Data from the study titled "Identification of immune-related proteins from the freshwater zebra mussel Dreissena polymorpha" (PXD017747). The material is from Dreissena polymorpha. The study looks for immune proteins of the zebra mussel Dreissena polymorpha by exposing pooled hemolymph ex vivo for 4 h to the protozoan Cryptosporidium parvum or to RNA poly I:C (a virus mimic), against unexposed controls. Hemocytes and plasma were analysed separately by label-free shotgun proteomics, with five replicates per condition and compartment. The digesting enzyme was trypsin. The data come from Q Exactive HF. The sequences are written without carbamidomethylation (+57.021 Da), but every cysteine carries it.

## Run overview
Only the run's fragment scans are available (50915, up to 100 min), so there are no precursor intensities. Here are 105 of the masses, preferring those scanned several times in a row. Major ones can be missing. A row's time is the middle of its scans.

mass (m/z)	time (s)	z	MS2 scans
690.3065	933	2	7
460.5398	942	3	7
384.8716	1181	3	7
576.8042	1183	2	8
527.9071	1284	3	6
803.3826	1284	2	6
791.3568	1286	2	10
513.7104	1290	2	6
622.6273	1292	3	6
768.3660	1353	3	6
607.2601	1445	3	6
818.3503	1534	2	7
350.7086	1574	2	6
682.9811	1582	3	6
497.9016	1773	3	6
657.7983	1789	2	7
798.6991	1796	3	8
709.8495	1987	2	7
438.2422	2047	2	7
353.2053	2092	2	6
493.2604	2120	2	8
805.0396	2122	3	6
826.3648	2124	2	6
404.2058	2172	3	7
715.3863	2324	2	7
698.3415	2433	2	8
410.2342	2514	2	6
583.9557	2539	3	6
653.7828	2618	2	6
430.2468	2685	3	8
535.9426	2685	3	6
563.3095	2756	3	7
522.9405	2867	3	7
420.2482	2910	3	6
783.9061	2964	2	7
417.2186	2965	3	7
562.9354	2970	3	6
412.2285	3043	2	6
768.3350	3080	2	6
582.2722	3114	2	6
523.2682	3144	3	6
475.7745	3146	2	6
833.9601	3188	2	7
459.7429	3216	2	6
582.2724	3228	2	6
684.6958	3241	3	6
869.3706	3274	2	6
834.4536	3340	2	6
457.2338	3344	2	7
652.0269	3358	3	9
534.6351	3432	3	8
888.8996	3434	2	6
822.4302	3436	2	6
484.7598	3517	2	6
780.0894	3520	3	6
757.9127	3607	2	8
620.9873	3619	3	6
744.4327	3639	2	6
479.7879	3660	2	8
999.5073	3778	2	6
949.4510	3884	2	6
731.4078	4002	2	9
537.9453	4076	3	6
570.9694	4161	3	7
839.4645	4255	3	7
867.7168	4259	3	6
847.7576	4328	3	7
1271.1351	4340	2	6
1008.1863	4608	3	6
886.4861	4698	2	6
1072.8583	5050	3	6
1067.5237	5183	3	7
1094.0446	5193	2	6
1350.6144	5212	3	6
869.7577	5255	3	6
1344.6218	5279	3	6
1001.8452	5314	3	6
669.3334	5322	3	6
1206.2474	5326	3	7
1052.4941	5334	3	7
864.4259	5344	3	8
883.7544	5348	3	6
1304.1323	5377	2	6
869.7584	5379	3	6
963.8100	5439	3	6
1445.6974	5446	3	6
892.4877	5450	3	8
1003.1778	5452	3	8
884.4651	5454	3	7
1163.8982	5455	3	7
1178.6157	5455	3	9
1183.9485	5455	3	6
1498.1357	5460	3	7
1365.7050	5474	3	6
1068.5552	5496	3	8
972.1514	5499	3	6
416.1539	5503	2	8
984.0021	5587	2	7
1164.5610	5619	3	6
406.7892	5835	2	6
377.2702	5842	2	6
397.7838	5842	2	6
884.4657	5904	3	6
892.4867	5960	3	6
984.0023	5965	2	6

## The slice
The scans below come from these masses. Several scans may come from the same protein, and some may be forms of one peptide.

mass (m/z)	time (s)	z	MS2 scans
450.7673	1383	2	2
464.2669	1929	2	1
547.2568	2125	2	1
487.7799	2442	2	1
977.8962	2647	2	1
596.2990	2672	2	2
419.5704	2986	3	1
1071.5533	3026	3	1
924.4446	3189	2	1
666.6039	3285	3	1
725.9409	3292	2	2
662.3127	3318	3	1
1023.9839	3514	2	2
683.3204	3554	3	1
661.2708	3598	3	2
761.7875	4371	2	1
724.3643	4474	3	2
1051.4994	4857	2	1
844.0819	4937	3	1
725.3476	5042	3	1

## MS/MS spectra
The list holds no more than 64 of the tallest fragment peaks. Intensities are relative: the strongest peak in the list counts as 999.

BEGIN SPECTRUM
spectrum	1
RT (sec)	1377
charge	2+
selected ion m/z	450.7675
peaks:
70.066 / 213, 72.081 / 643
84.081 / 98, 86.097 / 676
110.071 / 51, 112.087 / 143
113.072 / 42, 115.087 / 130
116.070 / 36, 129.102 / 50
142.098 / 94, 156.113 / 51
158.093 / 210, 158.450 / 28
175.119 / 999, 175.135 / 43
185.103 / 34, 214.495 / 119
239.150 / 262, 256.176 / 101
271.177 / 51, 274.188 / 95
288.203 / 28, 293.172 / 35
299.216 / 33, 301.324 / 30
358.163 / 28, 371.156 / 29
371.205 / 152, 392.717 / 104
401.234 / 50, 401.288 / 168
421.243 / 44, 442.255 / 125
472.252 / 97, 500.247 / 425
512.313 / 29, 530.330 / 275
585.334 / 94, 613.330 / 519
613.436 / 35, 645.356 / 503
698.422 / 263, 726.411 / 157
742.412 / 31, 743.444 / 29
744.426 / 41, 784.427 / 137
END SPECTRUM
Ranked matches:
#1 VRDELIR [99%]
Annotation: {"175.119": "y(1) +R", "288.203": "y(2) +I", "401.288": "y(3) +L", "530.330": "y(4) +E", "645.356": "y(5) +D", "401.234": "y(6)++ +R", "256.176": "b(2) +VR", "371.205": "b(3) +D", "500.247": "b(4) +E", "613.330": "b(5) +L", "726.411": "b(6) +I", "158.093": "y(1)-NH3", "271.177": "y(2)-NH3", "512.313": "y(4)-H2O", "784.427": "y(6)-NH3", "392.717": "y(6)-NH3++", "239.150": "b(2)-NH3", "472.252": "a(4)", "585.334": "a(5)", "698.422": "a(6)", "442.255": "precursor-NH3++", "358.163": "internal-DEL", "72.081": "imm(V)", "86.097": "imm(L/I)", "112.087": "imm(R-NH3)"}

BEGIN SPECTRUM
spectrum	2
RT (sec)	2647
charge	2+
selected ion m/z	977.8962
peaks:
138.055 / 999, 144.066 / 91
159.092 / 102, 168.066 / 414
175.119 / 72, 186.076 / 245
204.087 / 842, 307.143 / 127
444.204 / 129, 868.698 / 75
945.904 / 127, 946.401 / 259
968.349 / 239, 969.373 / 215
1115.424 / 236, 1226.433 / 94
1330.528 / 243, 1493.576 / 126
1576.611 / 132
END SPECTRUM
Ranked matches:
#1 KWM(ox)YSQFGCFCHCK [90%]
Annotation: {"307.143": "y(2) +CK", "444.204": "y(3) +H", "968.349": "y(7)", "1115.424": "y(8) +F", "1493.576": "y(11) +YSQ", "1576.611": "y(12)-CH4SO", "945.904": "precursor-CH4SO++", "159.092": "imm(W)", "946.401": "precursor-CH4SO++ 13C"}

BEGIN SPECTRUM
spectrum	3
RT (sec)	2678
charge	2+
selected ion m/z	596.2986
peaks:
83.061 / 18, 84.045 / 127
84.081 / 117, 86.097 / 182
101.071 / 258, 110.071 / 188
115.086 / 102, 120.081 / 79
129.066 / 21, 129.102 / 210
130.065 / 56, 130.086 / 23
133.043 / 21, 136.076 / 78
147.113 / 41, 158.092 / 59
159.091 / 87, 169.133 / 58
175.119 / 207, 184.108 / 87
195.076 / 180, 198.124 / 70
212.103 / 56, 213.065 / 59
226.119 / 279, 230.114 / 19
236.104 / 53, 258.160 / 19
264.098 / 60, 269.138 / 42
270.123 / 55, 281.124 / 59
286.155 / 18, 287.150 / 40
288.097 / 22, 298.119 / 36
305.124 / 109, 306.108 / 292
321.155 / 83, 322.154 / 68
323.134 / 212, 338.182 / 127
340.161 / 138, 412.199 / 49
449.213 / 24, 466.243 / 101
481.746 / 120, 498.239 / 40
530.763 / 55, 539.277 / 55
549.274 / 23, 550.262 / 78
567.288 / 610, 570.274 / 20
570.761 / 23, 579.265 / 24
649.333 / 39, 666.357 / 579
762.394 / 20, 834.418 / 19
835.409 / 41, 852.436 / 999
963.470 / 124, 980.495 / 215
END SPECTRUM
Ranked matches:
#1 NPQWVTQYR [99%]
Annotation: {"175.119": "y(1) +R", "338.182": "y(2) +Y", "466.243": "y(3) +Q", "567.288": "y(4) +T", "666.357": "y(5) +V", "852.436": "y(6) +W", "980.495": "y(7) +Q", "539.277": "y(8)++ +P", "212.103": "b(2) +NP", "340.161": "b(3) +Q", "158.092": "y(1)-NH3", "321.155": "y(2)-NH3", "449.213": "y(3)-NH3", "549.274": "y(4)-H2O", "550.262": "y(4)-NH3", "649.333": "y(5)-NH3", "834.418": "y(6)-H2O", "835.409": "y(6)-NH3", "963.470": "y(7)-NH3", "481.746": "y(7)-H2O++", "530.763": "y(8)-NH3++", "195.076": "b(2)-NH3", "322.154": "b(3)-H2O", "323.134": "b(3)-NH3", "184.108": "a(2)", "198.124": "internal-PQ-CO", "226.119": "internal-PQ", "230.114": "internal-TQ", "258.160": "internal-WV-CO", "286.155": "internal-WV", "412.199": "internal-PQW", "84.045": "imm(Q-NH3)", "101.071": "imm(Q)", "136.076": "imm(Y)", "159.091": "imm(W)"}

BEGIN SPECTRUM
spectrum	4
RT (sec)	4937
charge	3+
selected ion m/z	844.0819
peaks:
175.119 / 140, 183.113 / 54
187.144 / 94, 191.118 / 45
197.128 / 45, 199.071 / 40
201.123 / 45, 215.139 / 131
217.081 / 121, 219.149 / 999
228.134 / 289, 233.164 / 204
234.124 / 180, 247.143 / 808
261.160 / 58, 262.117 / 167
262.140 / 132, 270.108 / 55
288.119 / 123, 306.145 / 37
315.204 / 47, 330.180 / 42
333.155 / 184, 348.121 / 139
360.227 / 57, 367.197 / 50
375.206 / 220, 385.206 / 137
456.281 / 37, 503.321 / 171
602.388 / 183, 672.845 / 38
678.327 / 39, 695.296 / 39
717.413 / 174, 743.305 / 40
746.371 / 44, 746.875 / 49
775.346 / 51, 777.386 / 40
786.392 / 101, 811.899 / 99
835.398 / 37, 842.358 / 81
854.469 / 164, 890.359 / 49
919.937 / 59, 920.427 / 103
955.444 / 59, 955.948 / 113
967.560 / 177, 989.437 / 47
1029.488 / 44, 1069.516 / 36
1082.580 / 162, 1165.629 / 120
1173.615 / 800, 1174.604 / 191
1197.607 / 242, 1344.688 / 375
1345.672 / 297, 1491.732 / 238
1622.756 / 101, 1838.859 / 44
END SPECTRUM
Ranked matches:
#1 VFLNFASEMFFDDLHDVKLDK [99%]
Annotation: {"262.140": "y(2) +DK", "503.321": "y(4) +KL", "602.388": "y(5) +V", "717.413": "y(6) +D", "854.469": "y(7) +H", "967.560": "y(8) +L", "1082.580": "y(9) +D", "1197.607": "y(10) +D", "1344.688": "y(11) +F", "672.845": "y(11)++", "1491.732": "y(12) +F", "746.371": "y(12)++", "1622.756": "y(13) +M", "811.899": "y(13)++", "1838.859": "y(15) +SE", "919.937": "y(15)++", "955.444": "y(16)++ +A", "247.143": "b(2) +VF", "360.227": "b(3) +L", "1069.516": "b(18)-H2O++", "219.149": "a(2)", "199.071": "internal-SE-H2O", "217.081": "internal-SE", "228.134": "internal-LN", "233.164": "internal-FL-CO", "234.124": "internal-NF-CO", "261.160": "internal-FL", "262.117": "internal-NF", "270.108": "internal-ASE-H2O", "288.119": "internal-ASE", "306.145": "internal-FAS", "333.155": "internal-NFA", "348.121": "internal-SEM", "456.281": "internal-DVKL", "746.875": "y(12)++ 13C", "955.948": "y(16)++ 13C"}

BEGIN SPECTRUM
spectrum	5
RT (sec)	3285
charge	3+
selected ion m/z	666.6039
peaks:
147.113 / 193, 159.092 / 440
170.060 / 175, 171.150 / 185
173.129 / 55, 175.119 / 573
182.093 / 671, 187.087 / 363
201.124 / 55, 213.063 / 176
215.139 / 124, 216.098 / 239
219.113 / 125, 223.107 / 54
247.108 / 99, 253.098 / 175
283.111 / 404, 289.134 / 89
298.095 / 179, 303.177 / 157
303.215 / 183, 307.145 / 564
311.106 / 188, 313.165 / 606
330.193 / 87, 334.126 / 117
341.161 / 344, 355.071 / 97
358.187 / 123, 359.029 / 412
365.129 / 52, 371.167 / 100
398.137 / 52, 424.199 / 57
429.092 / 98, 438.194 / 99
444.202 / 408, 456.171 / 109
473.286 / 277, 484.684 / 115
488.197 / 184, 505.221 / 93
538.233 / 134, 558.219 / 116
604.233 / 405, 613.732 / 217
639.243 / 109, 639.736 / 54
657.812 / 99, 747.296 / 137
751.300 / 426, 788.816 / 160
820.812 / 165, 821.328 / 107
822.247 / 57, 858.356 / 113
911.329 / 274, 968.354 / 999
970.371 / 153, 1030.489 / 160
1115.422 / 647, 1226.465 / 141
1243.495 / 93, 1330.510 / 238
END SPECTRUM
Against scan 2, the neutral mass is about 43.01 Da heavier. The peaks in common include scan 2's y(2), y(3), y(7) and y(8).
Ranked matches:
#1 K(carb)WM(ox)YSQFGCFCHCK [70%]
#2 (carb)-KWM(ox)YSQFGCFCHCK [20%]
These differ only in where the modification sits.
Annotation (best match): {"147.113": "y(1) +K", "307.145": "y(2) +C", "444.202": "y(3) +H", "604.233": "y(4) +C", "751.300": "y(5) +F", "911.329": "y(6) +C", "456.171": "y(6)++", "968.354": "y(7) +G", "484.684": "y(7)++", "1115.422": "y(8) +F", "558.219": "y(8)++", "1243.495": "y(9) +Q", "1330.510": "y(10) +S", "747.296": "y(11)++ +Y", "820.812": "y(12)++ +M(ox)", "358.187": "b(2) +K(carb)W", "505.221": "b(3) +M(ox)", "289.134": "y(2)-H2O", "1226.465": "y(9)-NH3", "613.732": "y(9)-NH3++", "788.816": "y(12)-CH4SO++", "341.161": "b(2)-NH3", "488.197": "b(3)-NH3", "330.193": "a(2)", "216.098": "internal-SQ", "283.111": "internal-M(ox)Y-CO", "298.095": "internal-CH", "311.106": "internal-M(ox)Y", "365.129": "internal-FGC", "398.137": "internal-M(ox)YS", "159.092": "imm(W)"}

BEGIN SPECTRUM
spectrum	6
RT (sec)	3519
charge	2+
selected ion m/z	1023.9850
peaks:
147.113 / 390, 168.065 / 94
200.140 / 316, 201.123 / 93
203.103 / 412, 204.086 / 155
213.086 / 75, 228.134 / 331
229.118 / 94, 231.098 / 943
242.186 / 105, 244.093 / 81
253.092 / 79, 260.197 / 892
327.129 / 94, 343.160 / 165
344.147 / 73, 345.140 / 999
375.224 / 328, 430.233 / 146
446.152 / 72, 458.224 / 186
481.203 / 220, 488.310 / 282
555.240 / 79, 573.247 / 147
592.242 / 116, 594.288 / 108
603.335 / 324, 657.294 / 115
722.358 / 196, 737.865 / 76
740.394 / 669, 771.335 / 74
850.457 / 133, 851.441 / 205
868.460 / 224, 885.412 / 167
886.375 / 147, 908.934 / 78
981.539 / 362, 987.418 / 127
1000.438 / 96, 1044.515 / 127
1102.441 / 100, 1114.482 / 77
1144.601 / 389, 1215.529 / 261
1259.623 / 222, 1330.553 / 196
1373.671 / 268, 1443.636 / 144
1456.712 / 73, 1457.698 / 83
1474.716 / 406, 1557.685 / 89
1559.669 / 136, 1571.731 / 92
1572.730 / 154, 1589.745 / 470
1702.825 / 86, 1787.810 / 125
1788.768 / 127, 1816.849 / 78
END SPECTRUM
Ranked matches:
#1 TENLDTNDYLQHDIDLK [99%]
Annotation: {"147.113": "y(1) +K", "260.197": "y(2) +L", "375.224": "y(3) +D", "488.310": "y(4) +I", "603.335": "y(5) +D", "740.394": "y(6) +H", "868.460": "y(7) +Q", "981.539": "y(8) +L", "1144.601": "y(9) +Y", "1259.623": "y(10) +D", "1373.671": "y(11) +N", "1474.716": "y(12) +T", "737.865": "y(12)++", "1589.745": "y(13) +D", "1702.825": "y(14) +L", "908.934": "y(15)++ +N", "231.098": "b(2) +TE", "345.140": "b(3) +N", "458.224": "b(4) +L", "573.247": "b(5) +D", "1559.669": "b(13)", "242.186": "y(2)-H2O", "1456.712": "y(12)-H2O", "1457.698": "y(12)-NH3", "1571.731": "y(13)-H2O", "1572.730": "y(13)-NH3", "213.086": "b(2)-H2O", "327.129": "b(3)-H2O", "555.240": "b(5)-H2O", "771.335": "b(13)-H2O++", "203.103": "a(2)", "430.233": "a(4)", "200.140": "internal-NL-CO", "201.123": "internal-LD-CO", "228.134": "internal-NL", "229.118": "internal-LD", "244.093": "internal-EN", "253.092": "internal-HD", "343.160": "internal-NLD", "344.147": "internal-DID", "446.152": "internal-DTND", "481.203": "internal-HDID"}

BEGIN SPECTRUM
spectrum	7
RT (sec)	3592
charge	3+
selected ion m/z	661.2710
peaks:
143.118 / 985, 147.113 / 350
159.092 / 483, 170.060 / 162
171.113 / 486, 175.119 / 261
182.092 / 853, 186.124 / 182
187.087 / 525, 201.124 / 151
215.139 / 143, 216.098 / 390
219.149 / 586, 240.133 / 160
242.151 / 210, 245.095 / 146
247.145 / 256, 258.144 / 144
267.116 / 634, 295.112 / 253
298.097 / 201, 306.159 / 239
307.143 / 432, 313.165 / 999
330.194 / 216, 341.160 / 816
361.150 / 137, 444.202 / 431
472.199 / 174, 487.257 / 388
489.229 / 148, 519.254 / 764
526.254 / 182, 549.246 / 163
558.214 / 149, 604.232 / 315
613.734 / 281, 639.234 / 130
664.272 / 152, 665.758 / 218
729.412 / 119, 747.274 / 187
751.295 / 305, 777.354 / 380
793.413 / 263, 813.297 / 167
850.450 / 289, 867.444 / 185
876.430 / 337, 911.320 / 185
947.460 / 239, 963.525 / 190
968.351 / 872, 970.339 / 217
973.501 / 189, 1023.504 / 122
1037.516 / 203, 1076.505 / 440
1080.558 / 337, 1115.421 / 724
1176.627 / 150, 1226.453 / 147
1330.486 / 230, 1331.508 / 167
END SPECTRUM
Relative to scan 2, this peptide measures about 27.01 Da heavier. Shared peaks include scan 2's y(2), y(3), y(7) and y(8).
Ranked matches:
#1 K(carb)WMYSQFGCFCHCK [65%]
#2 (carb)-KWMYSQFGCFCHCK [20%]
These differ only in where the modification sits.
Annotation (best match): {"147.113": "y(1) +K", "307.143": "y(2) +C", "444.202": "y(3) +H", "604.232": "y(4) +C", "751.295": "y(5) +F", "968.351": "y(7) +GC", "1115.421": "y(8) +F", "558.214": "y(8)++", "665.758": "y(10)++ +SQ", "489.229": "b(3) +K(carb)WM", "1226.453": "y(9)-NH3", "613.734": "y(9)-NH3++", "341.160": "b(2)-NH3", "472.199": "b(3)-NH3", "330.194": "a(2)", "159.092": "imm(W)"}

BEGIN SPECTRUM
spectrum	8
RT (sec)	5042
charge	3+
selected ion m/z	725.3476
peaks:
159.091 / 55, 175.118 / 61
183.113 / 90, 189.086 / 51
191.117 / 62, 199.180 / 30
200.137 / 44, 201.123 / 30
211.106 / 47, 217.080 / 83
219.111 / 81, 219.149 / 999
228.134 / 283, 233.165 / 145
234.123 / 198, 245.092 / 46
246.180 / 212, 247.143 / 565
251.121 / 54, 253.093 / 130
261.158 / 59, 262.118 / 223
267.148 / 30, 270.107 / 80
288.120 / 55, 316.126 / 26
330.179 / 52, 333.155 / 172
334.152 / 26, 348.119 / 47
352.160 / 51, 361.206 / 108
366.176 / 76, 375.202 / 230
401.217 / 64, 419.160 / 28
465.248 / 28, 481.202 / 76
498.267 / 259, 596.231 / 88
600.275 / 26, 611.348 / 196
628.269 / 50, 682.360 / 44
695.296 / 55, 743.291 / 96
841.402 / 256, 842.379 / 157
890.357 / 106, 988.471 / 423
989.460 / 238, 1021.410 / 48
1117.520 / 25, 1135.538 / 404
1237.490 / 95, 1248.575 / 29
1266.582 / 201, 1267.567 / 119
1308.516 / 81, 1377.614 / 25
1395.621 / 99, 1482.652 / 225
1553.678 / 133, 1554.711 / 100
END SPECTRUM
Compared with scan 4, the neutral mass is about 356.20 Da lighter. Recurring here: scan 4's b(2). Moved by the same mass: scan 4's y(5) to 246.180 (y(2) here), y(6) to 361.206 (y(3) here), y(7) to 498.267 (y(4) here), y(8) to 611.348 (y(5) here), y(10) to 841.402 (y(7) here).
Ranked matches:
#1 VFLNFASEMFFDDLHDVK [99%]
Annotation: {"246.180": "y(2) +VK", "361.206": "y(3) +D", "498.267": "y(4) +H", "611.348": "y(5) +L", "841.402": "y(7) +DD", "988.471": "y(8) +F", "1135.538": "y(9) +F", "1266.582": "y(10) +M", "1395.621": "y(11) +E", "1482.652": "y(12) +S", "1553.678": "y(13) +A", "247.143": "b(2) +VF", "1117.520": "y(9)-H2O", "1248.575": "y(10)-H2O", "1377.614": "y(11)-H2O", "219.149": "a(2)", "189.086": "internal-SE-CO", "191.117": "internal-FA-CO", "200.137": "internal-LN-CO", "217.080": "internal-SE", "219.111": "internal-FA", "228.134": "internal-LN", "233.165": "internal-FL-CO", "234.123": "internal-NF-CO", "253.093": "internal-HD", "261.158": "internal-FL", "262.118": "internal-NF", "270.107": "internal-ASE-H2O", "288.120": "internal-ASE", "333.155": "internal-NFA", "348.119": "internal-SEM", "352.160": "internal-HDV", "366.176": "internal-DLH", "375.202": "internal-FLN", "419.160": "internal-ASEM", "481.202": "internal-DDLH"}

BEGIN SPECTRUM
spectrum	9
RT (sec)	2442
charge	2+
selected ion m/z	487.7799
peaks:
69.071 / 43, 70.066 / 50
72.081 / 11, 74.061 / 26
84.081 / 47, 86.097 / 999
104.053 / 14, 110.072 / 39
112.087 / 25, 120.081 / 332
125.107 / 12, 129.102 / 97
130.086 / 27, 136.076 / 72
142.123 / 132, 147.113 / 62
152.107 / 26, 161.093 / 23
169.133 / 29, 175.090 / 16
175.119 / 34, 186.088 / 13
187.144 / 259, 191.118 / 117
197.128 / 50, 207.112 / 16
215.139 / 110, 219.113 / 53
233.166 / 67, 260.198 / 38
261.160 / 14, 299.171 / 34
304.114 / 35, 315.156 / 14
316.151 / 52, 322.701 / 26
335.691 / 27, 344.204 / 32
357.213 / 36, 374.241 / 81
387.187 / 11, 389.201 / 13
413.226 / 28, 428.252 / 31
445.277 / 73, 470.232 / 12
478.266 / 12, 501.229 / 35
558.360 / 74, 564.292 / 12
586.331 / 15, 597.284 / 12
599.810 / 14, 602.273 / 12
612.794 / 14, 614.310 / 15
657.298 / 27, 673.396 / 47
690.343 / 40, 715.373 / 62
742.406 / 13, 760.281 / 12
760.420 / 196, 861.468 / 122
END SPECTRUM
Ranked matches: unidentified

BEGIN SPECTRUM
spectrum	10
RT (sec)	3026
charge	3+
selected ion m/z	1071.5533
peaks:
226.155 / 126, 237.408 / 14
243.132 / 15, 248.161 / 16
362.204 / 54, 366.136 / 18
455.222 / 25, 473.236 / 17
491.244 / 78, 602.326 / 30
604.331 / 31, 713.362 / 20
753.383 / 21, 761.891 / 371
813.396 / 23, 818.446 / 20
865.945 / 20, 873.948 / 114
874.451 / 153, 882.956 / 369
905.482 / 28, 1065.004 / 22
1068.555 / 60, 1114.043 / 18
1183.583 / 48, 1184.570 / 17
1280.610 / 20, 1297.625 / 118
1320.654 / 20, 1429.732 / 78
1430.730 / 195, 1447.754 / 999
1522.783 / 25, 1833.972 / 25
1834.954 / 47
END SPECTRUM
Ranked matches: unidentified

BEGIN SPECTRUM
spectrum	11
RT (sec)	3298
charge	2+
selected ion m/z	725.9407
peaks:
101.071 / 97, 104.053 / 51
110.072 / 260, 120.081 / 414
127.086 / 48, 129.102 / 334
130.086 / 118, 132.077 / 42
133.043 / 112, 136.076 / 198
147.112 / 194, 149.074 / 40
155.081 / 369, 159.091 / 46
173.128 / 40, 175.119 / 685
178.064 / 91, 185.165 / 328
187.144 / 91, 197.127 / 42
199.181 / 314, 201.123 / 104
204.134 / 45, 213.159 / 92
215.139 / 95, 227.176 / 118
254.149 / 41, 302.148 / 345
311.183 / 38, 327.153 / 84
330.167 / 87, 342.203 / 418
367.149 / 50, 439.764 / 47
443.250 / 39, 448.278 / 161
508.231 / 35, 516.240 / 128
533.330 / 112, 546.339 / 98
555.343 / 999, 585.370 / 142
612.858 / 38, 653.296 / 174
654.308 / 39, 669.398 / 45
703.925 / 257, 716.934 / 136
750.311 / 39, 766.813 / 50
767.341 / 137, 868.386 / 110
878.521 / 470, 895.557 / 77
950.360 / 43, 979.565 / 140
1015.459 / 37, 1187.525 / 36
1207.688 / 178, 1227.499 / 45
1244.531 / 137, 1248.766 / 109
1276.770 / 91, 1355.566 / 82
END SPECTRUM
Ranked matches: no confident match

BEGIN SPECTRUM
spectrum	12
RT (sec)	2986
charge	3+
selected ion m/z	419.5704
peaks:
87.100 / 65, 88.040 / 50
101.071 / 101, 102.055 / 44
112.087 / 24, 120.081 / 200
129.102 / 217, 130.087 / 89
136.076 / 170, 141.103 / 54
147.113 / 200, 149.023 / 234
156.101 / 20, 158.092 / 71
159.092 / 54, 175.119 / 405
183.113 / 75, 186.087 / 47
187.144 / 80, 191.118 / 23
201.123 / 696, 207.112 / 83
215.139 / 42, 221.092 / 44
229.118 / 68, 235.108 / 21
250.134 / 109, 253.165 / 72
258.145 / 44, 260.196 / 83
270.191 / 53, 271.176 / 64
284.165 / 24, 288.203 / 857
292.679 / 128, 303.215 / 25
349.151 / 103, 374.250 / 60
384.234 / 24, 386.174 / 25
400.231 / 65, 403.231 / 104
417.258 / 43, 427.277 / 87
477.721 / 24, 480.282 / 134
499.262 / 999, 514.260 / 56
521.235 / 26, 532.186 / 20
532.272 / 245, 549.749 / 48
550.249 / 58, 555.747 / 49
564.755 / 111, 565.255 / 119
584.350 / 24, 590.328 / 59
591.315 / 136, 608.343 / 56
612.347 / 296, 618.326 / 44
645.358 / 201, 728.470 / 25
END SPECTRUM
Ranked matches:
#1 IRNDIIEDLR [95%]
#2 IRNDLIEDLR [5%]
The sequence fits with Ile and with Leu.
Annotation (best match): {"175.119": "y(1) +R", "288.203": "y(2) +L", "403.231": "y(3) +D", "532.272": "y(4) +E", "645.358": "y(5) +I", "270.191": "b(2) +IR", "384.234": "b(3) +N", "499.262": "b(4) +D", "250.134": "b(4)++", "612.347": "b(5) +I", "158.092": "y(1)-NH3", "271.176": "y(2)-NH3", "514.260": "y(4)-H2O", "253.165": "b(2)-NH3", "584.350": "a(5)", "201.123": "internal-DI-CO", "229.118": "internal-DI", "88.040": "imm(D)", "102.055": "imm(E)", "112.087": "imm(R-NH3)"}

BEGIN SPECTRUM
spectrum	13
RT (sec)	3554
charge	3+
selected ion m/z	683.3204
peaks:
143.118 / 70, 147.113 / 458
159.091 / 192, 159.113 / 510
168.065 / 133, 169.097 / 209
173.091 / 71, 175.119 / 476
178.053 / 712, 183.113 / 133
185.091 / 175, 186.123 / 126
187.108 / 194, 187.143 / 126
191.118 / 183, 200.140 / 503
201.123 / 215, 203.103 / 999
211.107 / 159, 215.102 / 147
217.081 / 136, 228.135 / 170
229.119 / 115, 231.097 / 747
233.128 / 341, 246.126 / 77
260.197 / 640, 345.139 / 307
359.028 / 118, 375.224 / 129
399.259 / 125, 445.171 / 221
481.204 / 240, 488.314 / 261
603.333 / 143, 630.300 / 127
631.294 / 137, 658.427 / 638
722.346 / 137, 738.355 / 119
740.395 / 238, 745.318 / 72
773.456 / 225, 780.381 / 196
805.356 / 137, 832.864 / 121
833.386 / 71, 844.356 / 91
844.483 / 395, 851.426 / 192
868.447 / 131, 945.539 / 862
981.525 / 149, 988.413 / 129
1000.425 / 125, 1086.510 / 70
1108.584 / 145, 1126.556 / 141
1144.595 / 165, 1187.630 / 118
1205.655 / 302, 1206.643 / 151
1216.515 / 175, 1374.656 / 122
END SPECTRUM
Compared with scan 6, this peptide measures about 0.98 Da heavier. The peaks in common include that scan's y(2), y(3), y(4), y(5), y(6), y(7), y(8) and y(9). Shifted by that mass, divided by the ion's charge: that scan's y(11) to 1374.656, y(12)++ to 738.355.
Ranked matches:
#1 TENLDTN(deam)DYLQHDIDLK [95%]
Annotation: {"147.113": "y(1) +K", "260.197": "y(2) +L", "375.224": "y(3) +D", "488.314": "y(4) +I", "603.333": "y(5) +D", "740.395": "y(6) +H", "868.447": "y(7) +Q", "981.525": "y(8) +L", "1144.595": "y(9) +Y", "1374.656": "y(11) +N(deam)D", "738.355": "y(12)++ +T", "231.097": "b(2) +TE", "345.139": "b(3) +N", "851.426": "y(7)-NH3", "203.103": "a(2)", "481.204": "internal-HDID"}

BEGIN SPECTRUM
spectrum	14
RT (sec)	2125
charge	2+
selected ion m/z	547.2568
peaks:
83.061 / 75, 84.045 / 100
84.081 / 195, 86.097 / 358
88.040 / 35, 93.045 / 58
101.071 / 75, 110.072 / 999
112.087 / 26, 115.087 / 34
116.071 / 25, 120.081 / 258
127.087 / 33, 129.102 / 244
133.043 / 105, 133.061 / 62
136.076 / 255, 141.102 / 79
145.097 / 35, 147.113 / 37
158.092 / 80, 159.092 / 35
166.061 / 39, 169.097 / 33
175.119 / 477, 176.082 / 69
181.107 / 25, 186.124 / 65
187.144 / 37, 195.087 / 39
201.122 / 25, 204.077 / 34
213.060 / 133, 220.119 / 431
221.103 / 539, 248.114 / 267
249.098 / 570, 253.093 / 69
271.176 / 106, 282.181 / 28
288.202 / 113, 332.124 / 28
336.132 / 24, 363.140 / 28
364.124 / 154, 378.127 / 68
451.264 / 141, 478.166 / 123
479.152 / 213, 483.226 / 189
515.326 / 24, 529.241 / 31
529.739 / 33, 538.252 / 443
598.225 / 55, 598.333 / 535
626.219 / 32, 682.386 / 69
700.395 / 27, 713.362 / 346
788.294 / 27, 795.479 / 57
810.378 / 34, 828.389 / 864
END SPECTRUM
Ranked matches:
#1 QHDDFYLR [99%]
Annotation: {"175.119": "y(1) +R", "288.202": "y(2) +L", "451.264": "y(3) +Y", "598.333": "y(4) +F", "713.362": "y(5) +D", "828.389": "y(6) +D", "483.226": "y(7)++ +H", "158.092": "y(1)-NH3", "271.176": "y(2)-NH3", "810.378": "y(6)-H2O", "248.114": "b(2)-H2O", "249.098": "b(2)-NH3", "363.140": "b(3)-H2O", "364.124": "b(3)-NH3", "478.166": "b(4)-H2O", "479.152": "b(4)-NH3", "626.219": "b(5)-NH3", "788.294": "b(6)-H2O", "101.071": "a(1)", "538.252": "precursor-H2O++", "253.093": "internal-HD", "378.127": "internal-DDF", "84.045": "imm(Q-NH3)", "86.097": "imm(L/I)", "88.040": "imm(D)", "110.072": "imm(H)", "112.087": "imm(R-NH3)", "120.081": "imm(F)", "136.076": "imm(Y)"}

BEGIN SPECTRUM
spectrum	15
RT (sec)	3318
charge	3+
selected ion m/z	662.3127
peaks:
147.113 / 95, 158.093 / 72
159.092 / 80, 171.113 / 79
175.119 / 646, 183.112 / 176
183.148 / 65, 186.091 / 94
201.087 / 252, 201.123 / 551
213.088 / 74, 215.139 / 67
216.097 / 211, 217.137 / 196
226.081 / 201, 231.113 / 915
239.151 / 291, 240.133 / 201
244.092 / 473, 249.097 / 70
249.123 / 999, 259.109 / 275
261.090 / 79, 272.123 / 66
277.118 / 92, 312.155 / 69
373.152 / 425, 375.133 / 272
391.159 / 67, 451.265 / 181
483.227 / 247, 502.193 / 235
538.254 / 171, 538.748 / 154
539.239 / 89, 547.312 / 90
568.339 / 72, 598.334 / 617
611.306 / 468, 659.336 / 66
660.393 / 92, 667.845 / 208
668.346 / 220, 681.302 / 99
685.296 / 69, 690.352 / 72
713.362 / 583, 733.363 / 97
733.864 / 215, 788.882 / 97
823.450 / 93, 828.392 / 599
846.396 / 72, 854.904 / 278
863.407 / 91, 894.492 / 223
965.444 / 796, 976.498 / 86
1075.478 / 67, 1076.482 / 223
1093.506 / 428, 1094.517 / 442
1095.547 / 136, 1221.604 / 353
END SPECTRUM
Compared with scan 14, the neutral mass is about 891.42 Da heavier. Shared peaks include that scan's y(1), y(3), y(4), y(5), y(6) and y(7)++.
Ranked matches:
#1 EFNEMIKQHDDFYLR [99%]
Annotation: {"175.119": "y(1) +R", "451.265": "y(3) +YL", "598.334": "y(4) +F", "713.362": "y(5) +D", "828.392": "y(6) +D", "965.444": "y(7) +H", "483.227": "y(7)++", "1093.506": "y(8) +Q", "1221.604": "y(9) +K", "611.306": "y(9)++", "667.845": "y(10)++ +I", "733.363": "y(11)++ +M", "854.904": "y(13)++ +NE", "277.118": "b(2) +EF", "391.159": "b(3) +N", "158.093": "y(1)-NH3", "1076.482": "y(8)-NH3", "538.254": "y(8)-H2O++", "538.748": "y(8)-NH3++", "659.336": "y(10)-NH3++", "788.882": "y(12)-H2O++", "846.396": "y(13)-NH3++", "259.109": "b(2)-H2O", "373.152": "b(3)-H2O", "502.193": "b(4)-H2O", "685.296": "b(11)-H2O++", "249.123": "a(2)", "216.097": "internal-NE-CO", "226.081": "internal-NE-H2O", "244.092": "internal-NE", "261.090": "internal-EM", "375.133": "internal-NEM", "668.346": "y(10)++ 13C", "1094.517": "y(8) 13C"}
Likely also present: EVAEAYLGETIK, charge 2, m/z 661.85; its peaks: y(1) 147.113, y(5) 547.312, y(6) 660.393, y(7) 823.450, y(8) 894.492

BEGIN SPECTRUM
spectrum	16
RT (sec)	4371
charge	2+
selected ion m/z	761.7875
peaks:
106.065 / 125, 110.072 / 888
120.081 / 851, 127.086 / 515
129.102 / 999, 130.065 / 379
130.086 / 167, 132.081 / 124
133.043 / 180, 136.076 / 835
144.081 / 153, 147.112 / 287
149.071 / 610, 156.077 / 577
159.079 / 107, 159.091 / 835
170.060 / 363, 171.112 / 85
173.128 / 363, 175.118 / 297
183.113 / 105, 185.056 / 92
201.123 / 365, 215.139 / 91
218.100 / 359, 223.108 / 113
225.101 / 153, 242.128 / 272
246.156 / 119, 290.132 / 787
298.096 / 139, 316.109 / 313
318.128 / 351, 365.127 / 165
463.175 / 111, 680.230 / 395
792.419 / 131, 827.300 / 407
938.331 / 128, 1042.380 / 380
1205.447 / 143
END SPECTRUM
Ranked matches:
#1 WMYSQFGCFCH [99%]
Annotation: {"156.077": "y(1) +H", "316.109": "y(2) +C", "463.175": "y(3) +F", "680.230": "y(5) +GC", "827.300": "y(6) +F", "1042.380": "y(8) +SQ", "1205.447": "y(9) +Y", "318.128": "b(2) +WM", "298.096": "y(2)-H2O", "938.331": "y(7)-NH3", "290.132": "a(2)", "365.127": "internal-FGC", "110.072": "imm(H)", "120.081": "imm(F)", "133.043": "imm(C(cam))", "136.076": "imm(Y)", "159.091": "imm(W)"}

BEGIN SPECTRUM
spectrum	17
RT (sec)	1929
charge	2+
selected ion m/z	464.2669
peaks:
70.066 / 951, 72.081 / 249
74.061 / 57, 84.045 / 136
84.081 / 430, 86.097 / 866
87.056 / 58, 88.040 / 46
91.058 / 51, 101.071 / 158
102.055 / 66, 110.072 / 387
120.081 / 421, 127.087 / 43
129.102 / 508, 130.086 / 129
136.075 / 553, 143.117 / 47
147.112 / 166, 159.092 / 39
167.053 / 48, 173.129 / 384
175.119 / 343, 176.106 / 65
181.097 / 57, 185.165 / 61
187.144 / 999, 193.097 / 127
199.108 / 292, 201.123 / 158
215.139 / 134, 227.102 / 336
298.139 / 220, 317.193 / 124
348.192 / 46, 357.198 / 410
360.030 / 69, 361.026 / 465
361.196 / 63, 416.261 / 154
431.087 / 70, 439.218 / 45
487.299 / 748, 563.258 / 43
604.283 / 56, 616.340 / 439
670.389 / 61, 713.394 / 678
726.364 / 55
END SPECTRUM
Ranked matches:
#1 TIPEAVAAR [99%]
Annotation: {"175.119": "y(1) +R", "317.193": "y(3) +AA", "416.261": "y(4) +V", "487.299": "y(5) +A", "616.340": "y(6) +E", "713.394": "y(7) +P", "357.198": "y(7)++", "215.139": "b(2) +TI", "348.192": "y(7)-H2O++", "74.061": "a(1)", "187.144": "a(2)", "199.108": "internal-PE-CO", "227.102": "internal-PE", "298.139": "internal-PEA", "70.066": "imm(P)", "72.081": "imm(V)", "84.045": "imm(E-H2O)", "86.097": "imm(L/I)", "102.055": "imm(E)"}

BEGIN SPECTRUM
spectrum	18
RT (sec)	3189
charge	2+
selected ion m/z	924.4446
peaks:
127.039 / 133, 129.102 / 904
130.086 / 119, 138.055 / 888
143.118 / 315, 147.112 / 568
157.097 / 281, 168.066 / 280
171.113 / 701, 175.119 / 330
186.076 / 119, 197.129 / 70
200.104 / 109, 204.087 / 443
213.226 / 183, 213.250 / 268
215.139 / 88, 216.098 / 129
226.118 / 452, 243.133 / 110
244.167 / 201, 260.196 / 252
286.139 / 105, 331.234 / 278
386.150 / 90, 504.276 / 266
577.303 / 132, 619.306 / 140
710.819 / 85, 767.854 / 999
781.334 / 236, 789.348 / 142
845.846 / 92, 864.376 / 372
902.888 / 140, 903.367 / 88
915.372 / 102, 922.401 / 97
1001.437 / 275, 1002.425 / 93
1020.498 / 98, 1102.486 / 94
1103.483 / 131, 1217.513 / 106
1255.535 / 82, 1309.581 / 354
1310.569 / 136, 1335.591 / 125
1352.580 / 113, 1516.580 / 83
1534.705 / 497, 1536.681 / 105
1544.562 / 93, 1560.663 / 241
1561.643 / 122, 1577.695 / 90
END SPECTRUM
Ranked matches: not identified

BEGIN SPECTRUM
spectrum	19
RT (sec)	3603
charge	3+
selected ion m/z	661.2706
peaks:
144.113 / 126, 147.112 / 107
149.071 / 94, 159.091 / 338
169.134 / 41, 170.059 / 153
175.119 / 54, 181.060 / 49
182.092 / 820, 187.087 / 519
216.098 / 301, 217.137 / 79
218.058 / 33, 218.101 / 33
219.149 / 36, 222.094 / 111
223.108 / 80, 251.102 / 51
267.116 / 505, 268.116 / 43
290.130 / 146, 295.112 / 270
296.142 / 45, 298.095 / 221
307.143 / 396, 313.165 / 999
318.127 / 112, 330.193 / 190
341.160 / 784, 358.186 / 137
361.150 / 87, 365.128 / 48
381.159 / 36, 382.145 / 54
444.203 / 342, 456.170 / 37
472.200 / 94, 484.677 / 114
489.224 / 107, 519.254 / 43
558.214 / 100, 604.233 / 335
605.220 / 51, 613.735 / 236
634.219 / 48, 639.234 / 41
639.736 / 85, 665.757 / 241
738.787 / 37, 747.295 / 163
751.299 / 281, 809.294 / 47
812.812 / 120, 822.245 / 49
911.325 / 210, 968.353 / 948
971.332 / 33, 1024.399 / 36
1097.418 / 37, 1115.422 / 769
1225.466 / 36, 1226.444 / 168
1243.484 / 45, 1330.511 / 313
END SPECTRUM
Against scan 2, this peptide measures about 27.01 Da heavier. Recurring here: that scan's y(2), y(3), y(7) and y(8).
Ranked matches:
#1 K(carb)WMYSQFGCFCHCK [90%]
Annotation: {"147.112": "y(1) +K", "307.143": "y(2) +C", "444.203": "y(3) +H", "604.233": "y(4) +C", "751.299": "y(5) +F", "911.325": "y(6) +C", "456.170": "y(6)++", "968.353": "y(7) +G", "484.677": "y(7)++", "1115.422": "y(8) +F", "558.214": "y(8)++", "1243.484": "y(9) +Q", "1330.511": "y(10) +S", "665.757": "y(10)++", "747.295": "y(11)++ +Y", "812.812": "y(12)++ +M", "358.186": "b(2) +K(carb)W", "489.224": "b(3) +M", "1226.444": "y(9)-NH3", "613.735": "y(9)-NH3++", "738.787": "y(11)-NH3++", "341.160": "b(2)-NH3", "472.200": "b(3)-NH3", "144.113": "a(1)", "330.193": "a(2)", "216.098": "internal-SQ", "218.058": "internal-GC", "223.108": "internal-YS-CO", "251.102": "internal-YS", "267.116": "internal-MY-CO", "290.130": "internal-WM-CO", "295.112": "internal-MY", "298.095": "internal-CH", "318.127": "internal-WM", "365.128": "internal-FGC", "382.145": "internal-MYS", "159.091": "imm(W)"}

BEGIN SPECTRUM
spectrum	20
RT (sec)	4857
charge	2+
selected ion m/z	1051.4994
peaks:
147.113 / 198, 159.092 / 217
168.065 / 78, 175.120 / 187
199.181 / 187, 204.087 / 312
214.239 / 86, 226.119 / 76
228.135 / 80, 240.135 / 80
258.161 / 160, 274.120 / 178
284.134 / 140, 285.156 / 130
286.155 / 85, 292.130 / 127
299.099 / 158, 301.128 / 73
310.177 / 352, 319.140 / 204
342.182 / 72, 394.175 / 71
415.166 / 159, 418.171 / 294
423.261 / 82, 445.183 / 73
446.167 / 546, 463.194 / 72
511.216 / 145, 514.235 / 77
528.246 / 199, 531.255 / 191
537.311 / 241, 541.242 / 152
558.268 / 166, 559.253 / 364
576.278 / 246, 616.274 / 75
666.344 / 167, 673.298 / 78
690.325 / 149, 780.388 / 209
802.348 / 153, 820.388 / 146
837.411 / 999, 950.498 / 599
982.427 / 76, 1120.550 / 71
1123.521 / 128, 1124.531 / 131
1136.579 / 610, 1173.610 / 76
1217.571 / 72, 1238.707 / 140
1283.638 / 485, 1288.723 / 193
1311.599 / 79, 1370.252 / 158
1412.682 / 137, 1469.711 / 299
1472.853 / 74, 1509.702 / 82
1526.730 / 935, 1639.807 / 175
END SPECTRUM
Ranked matches:
#1 SGFGNLGGEFWLGNENIYK [99%]
Annotation: {"147.113": "y(1) +K", "310.177": "y(2) +Y", "423.261": "y(3) +I", "537.311": "y(4) +N", "666.344": "y(5) +E", "780.388": "y(6) +N", "837.411": "y(7) +G", "950.498": "y(8) +L", "1136.579": "y(9) +W", "1283.638": "y(10) +F", "1412.682": "y(11) +E", "1469.711": "y(12) +G", "1526.730": "y(13) +G", "1639.807": "y(14) +L", "292.130": "b(3) +SGF", "463.194": "b(5) +GN", "576.278": "b(6) +L", "690.325": "b(8) +GG", "820.388": "y(7)-NH3", "1509.702": "y(13)-NH3", "274.120": "b(3)-H2O", "445.183": "b(5)-H2O", "446.167": "b(5)-NH3", "558.268": "b(6)-H2O", "559.253": "b(6)-NH3", "616.274": "b(7)-NH3", "673.298": "b(8)-NH3", "802.348": "b(9)-NH3", "228.135": "internal-NL", "285.156": "internal-GNL", "319.140": "internal-FGN", "159.092": "imm(W)"}

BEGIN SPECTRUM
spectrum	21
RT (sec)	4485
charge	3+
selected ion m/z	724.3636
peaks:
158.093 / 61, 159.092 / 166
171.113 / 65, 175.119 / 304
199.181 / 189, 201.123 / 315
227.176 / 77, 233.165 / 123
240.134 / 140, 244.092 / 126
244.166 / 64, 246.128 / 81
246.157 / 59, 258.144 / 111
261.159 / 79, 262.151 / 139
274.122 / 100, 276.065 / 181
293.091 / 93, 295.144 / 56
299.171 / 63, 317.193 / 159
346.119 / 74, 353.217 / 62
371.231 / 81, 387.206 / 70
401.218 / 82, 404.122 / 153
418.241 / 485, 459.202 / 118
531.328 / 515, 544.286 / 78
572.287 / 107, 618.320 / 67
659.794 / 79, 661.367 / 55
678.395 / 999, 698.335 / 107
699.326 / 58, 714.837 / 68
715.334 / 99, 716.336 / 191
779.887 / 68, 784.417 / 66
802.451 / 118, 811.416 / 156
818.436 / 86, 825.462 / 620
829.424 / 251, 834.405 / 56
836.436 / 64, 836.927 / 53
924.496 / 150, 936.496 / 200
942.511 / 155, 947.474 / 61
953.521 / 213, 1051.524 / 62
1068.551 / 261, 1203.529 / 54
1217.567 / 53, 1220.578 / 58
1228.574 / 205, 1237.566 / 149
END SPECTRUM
Ranked matches: unassigned

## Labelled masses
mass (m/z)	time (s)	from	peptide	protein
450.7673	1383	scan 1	VRDELIR	Coactosin-like protein (A0A9D4DYX7)
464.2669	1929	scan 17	TIPEAVAAR	Uncharacterized protein (A0A9D4I7D7)
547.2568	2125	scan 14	QHDDFYLR	Fibrinogen C-terminal domain-containing protein (A0A9D4IXW7)
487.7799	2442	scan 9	not assigned	-
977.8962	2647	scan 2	KWM(ox)YSQFGCFCHCK	Sushi domain-containing protein (A0A9D4J3L5)
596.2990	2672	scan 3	NPQWVTQYR	Uncharacterized protein (A0A9D4I7D7)
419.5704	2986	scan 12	IRNDIIEDLR	Fibrinogen C-terminal domain-containing protein (A0A9D4IXW7)
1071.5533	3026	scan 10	not assigned	-
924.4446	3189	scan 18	not assigned	-
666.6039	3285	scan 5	K(carb)WM(ox)YSQFGCFCHCK (site uncertain)	Sushi domain-containing protein (A0A9D4J3L5)
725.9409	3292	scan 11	not assigned	-
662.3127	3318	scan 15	EFNEMIKQHDDFYLR	Fibrinogen C-terminal domain-containing protein (A0A9D4IXW7)
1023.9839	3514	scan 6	TENLDTNDYLQHDIDLK	Sushi domain-containing protein (A0A9D4J3L5)
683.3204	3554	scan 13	TENLDTN(deam)DYLQHDIDLK	Sushi domain-containing protein (A0A9D4J3L5)
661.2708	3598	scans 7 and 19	K(carb)WMYSQFGCFCHCK	Sushi domain-containing protein (A0A9D4J3L5)
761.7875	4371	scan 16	WMYSQFGCFCH	Sushi domain-containing protein (A0A9D4J3L5)
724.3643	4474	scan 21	not assigned	-
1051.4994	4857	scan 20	SGFGNLGGEFWLGNENIYK	Fibrinogen C-terminal domain-containing protein (A0A9D4IXW7)
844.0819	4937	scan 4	VFLNFASEMFFDDLHDVKLDK	Coactosin-like protein (A0A9D4DYX7)
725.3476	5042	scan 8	VFLNFASEMFFDDLHDVK	Coactosin-like protein (A0A9D4DYX7)

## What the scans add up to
- Scans 1, 4 and 8: 3 peptides of Coactosin-like protein (DPMN_170267, A0A9D4DYX7). These scans cover residues 105-132 of its 143 residues.
- Scans 2, 5, 6, 7, 13, 16 and 19: 3 peptides of Sushi domain-containing protein (DPMN_152131, A0A9D4J3L5). These scans cover residues 170-183 and 193-209 of its 333 residues.
- Scans 3 and 17: 2 peptides of Uncharacterized protein (DPMN_184433, A0A9D4I7D7). These scans cover residues 574-582 and 940-948 of its 1018 residues.
- Scans 12, 14, 15 and 20: 4 peptides of Fibrinogen C-terminal domain-containing protein (DPMN_145830, A0A9D4IXW7). These scans cover residues 15-24, 108-122 and 332-350 of its 485 residues.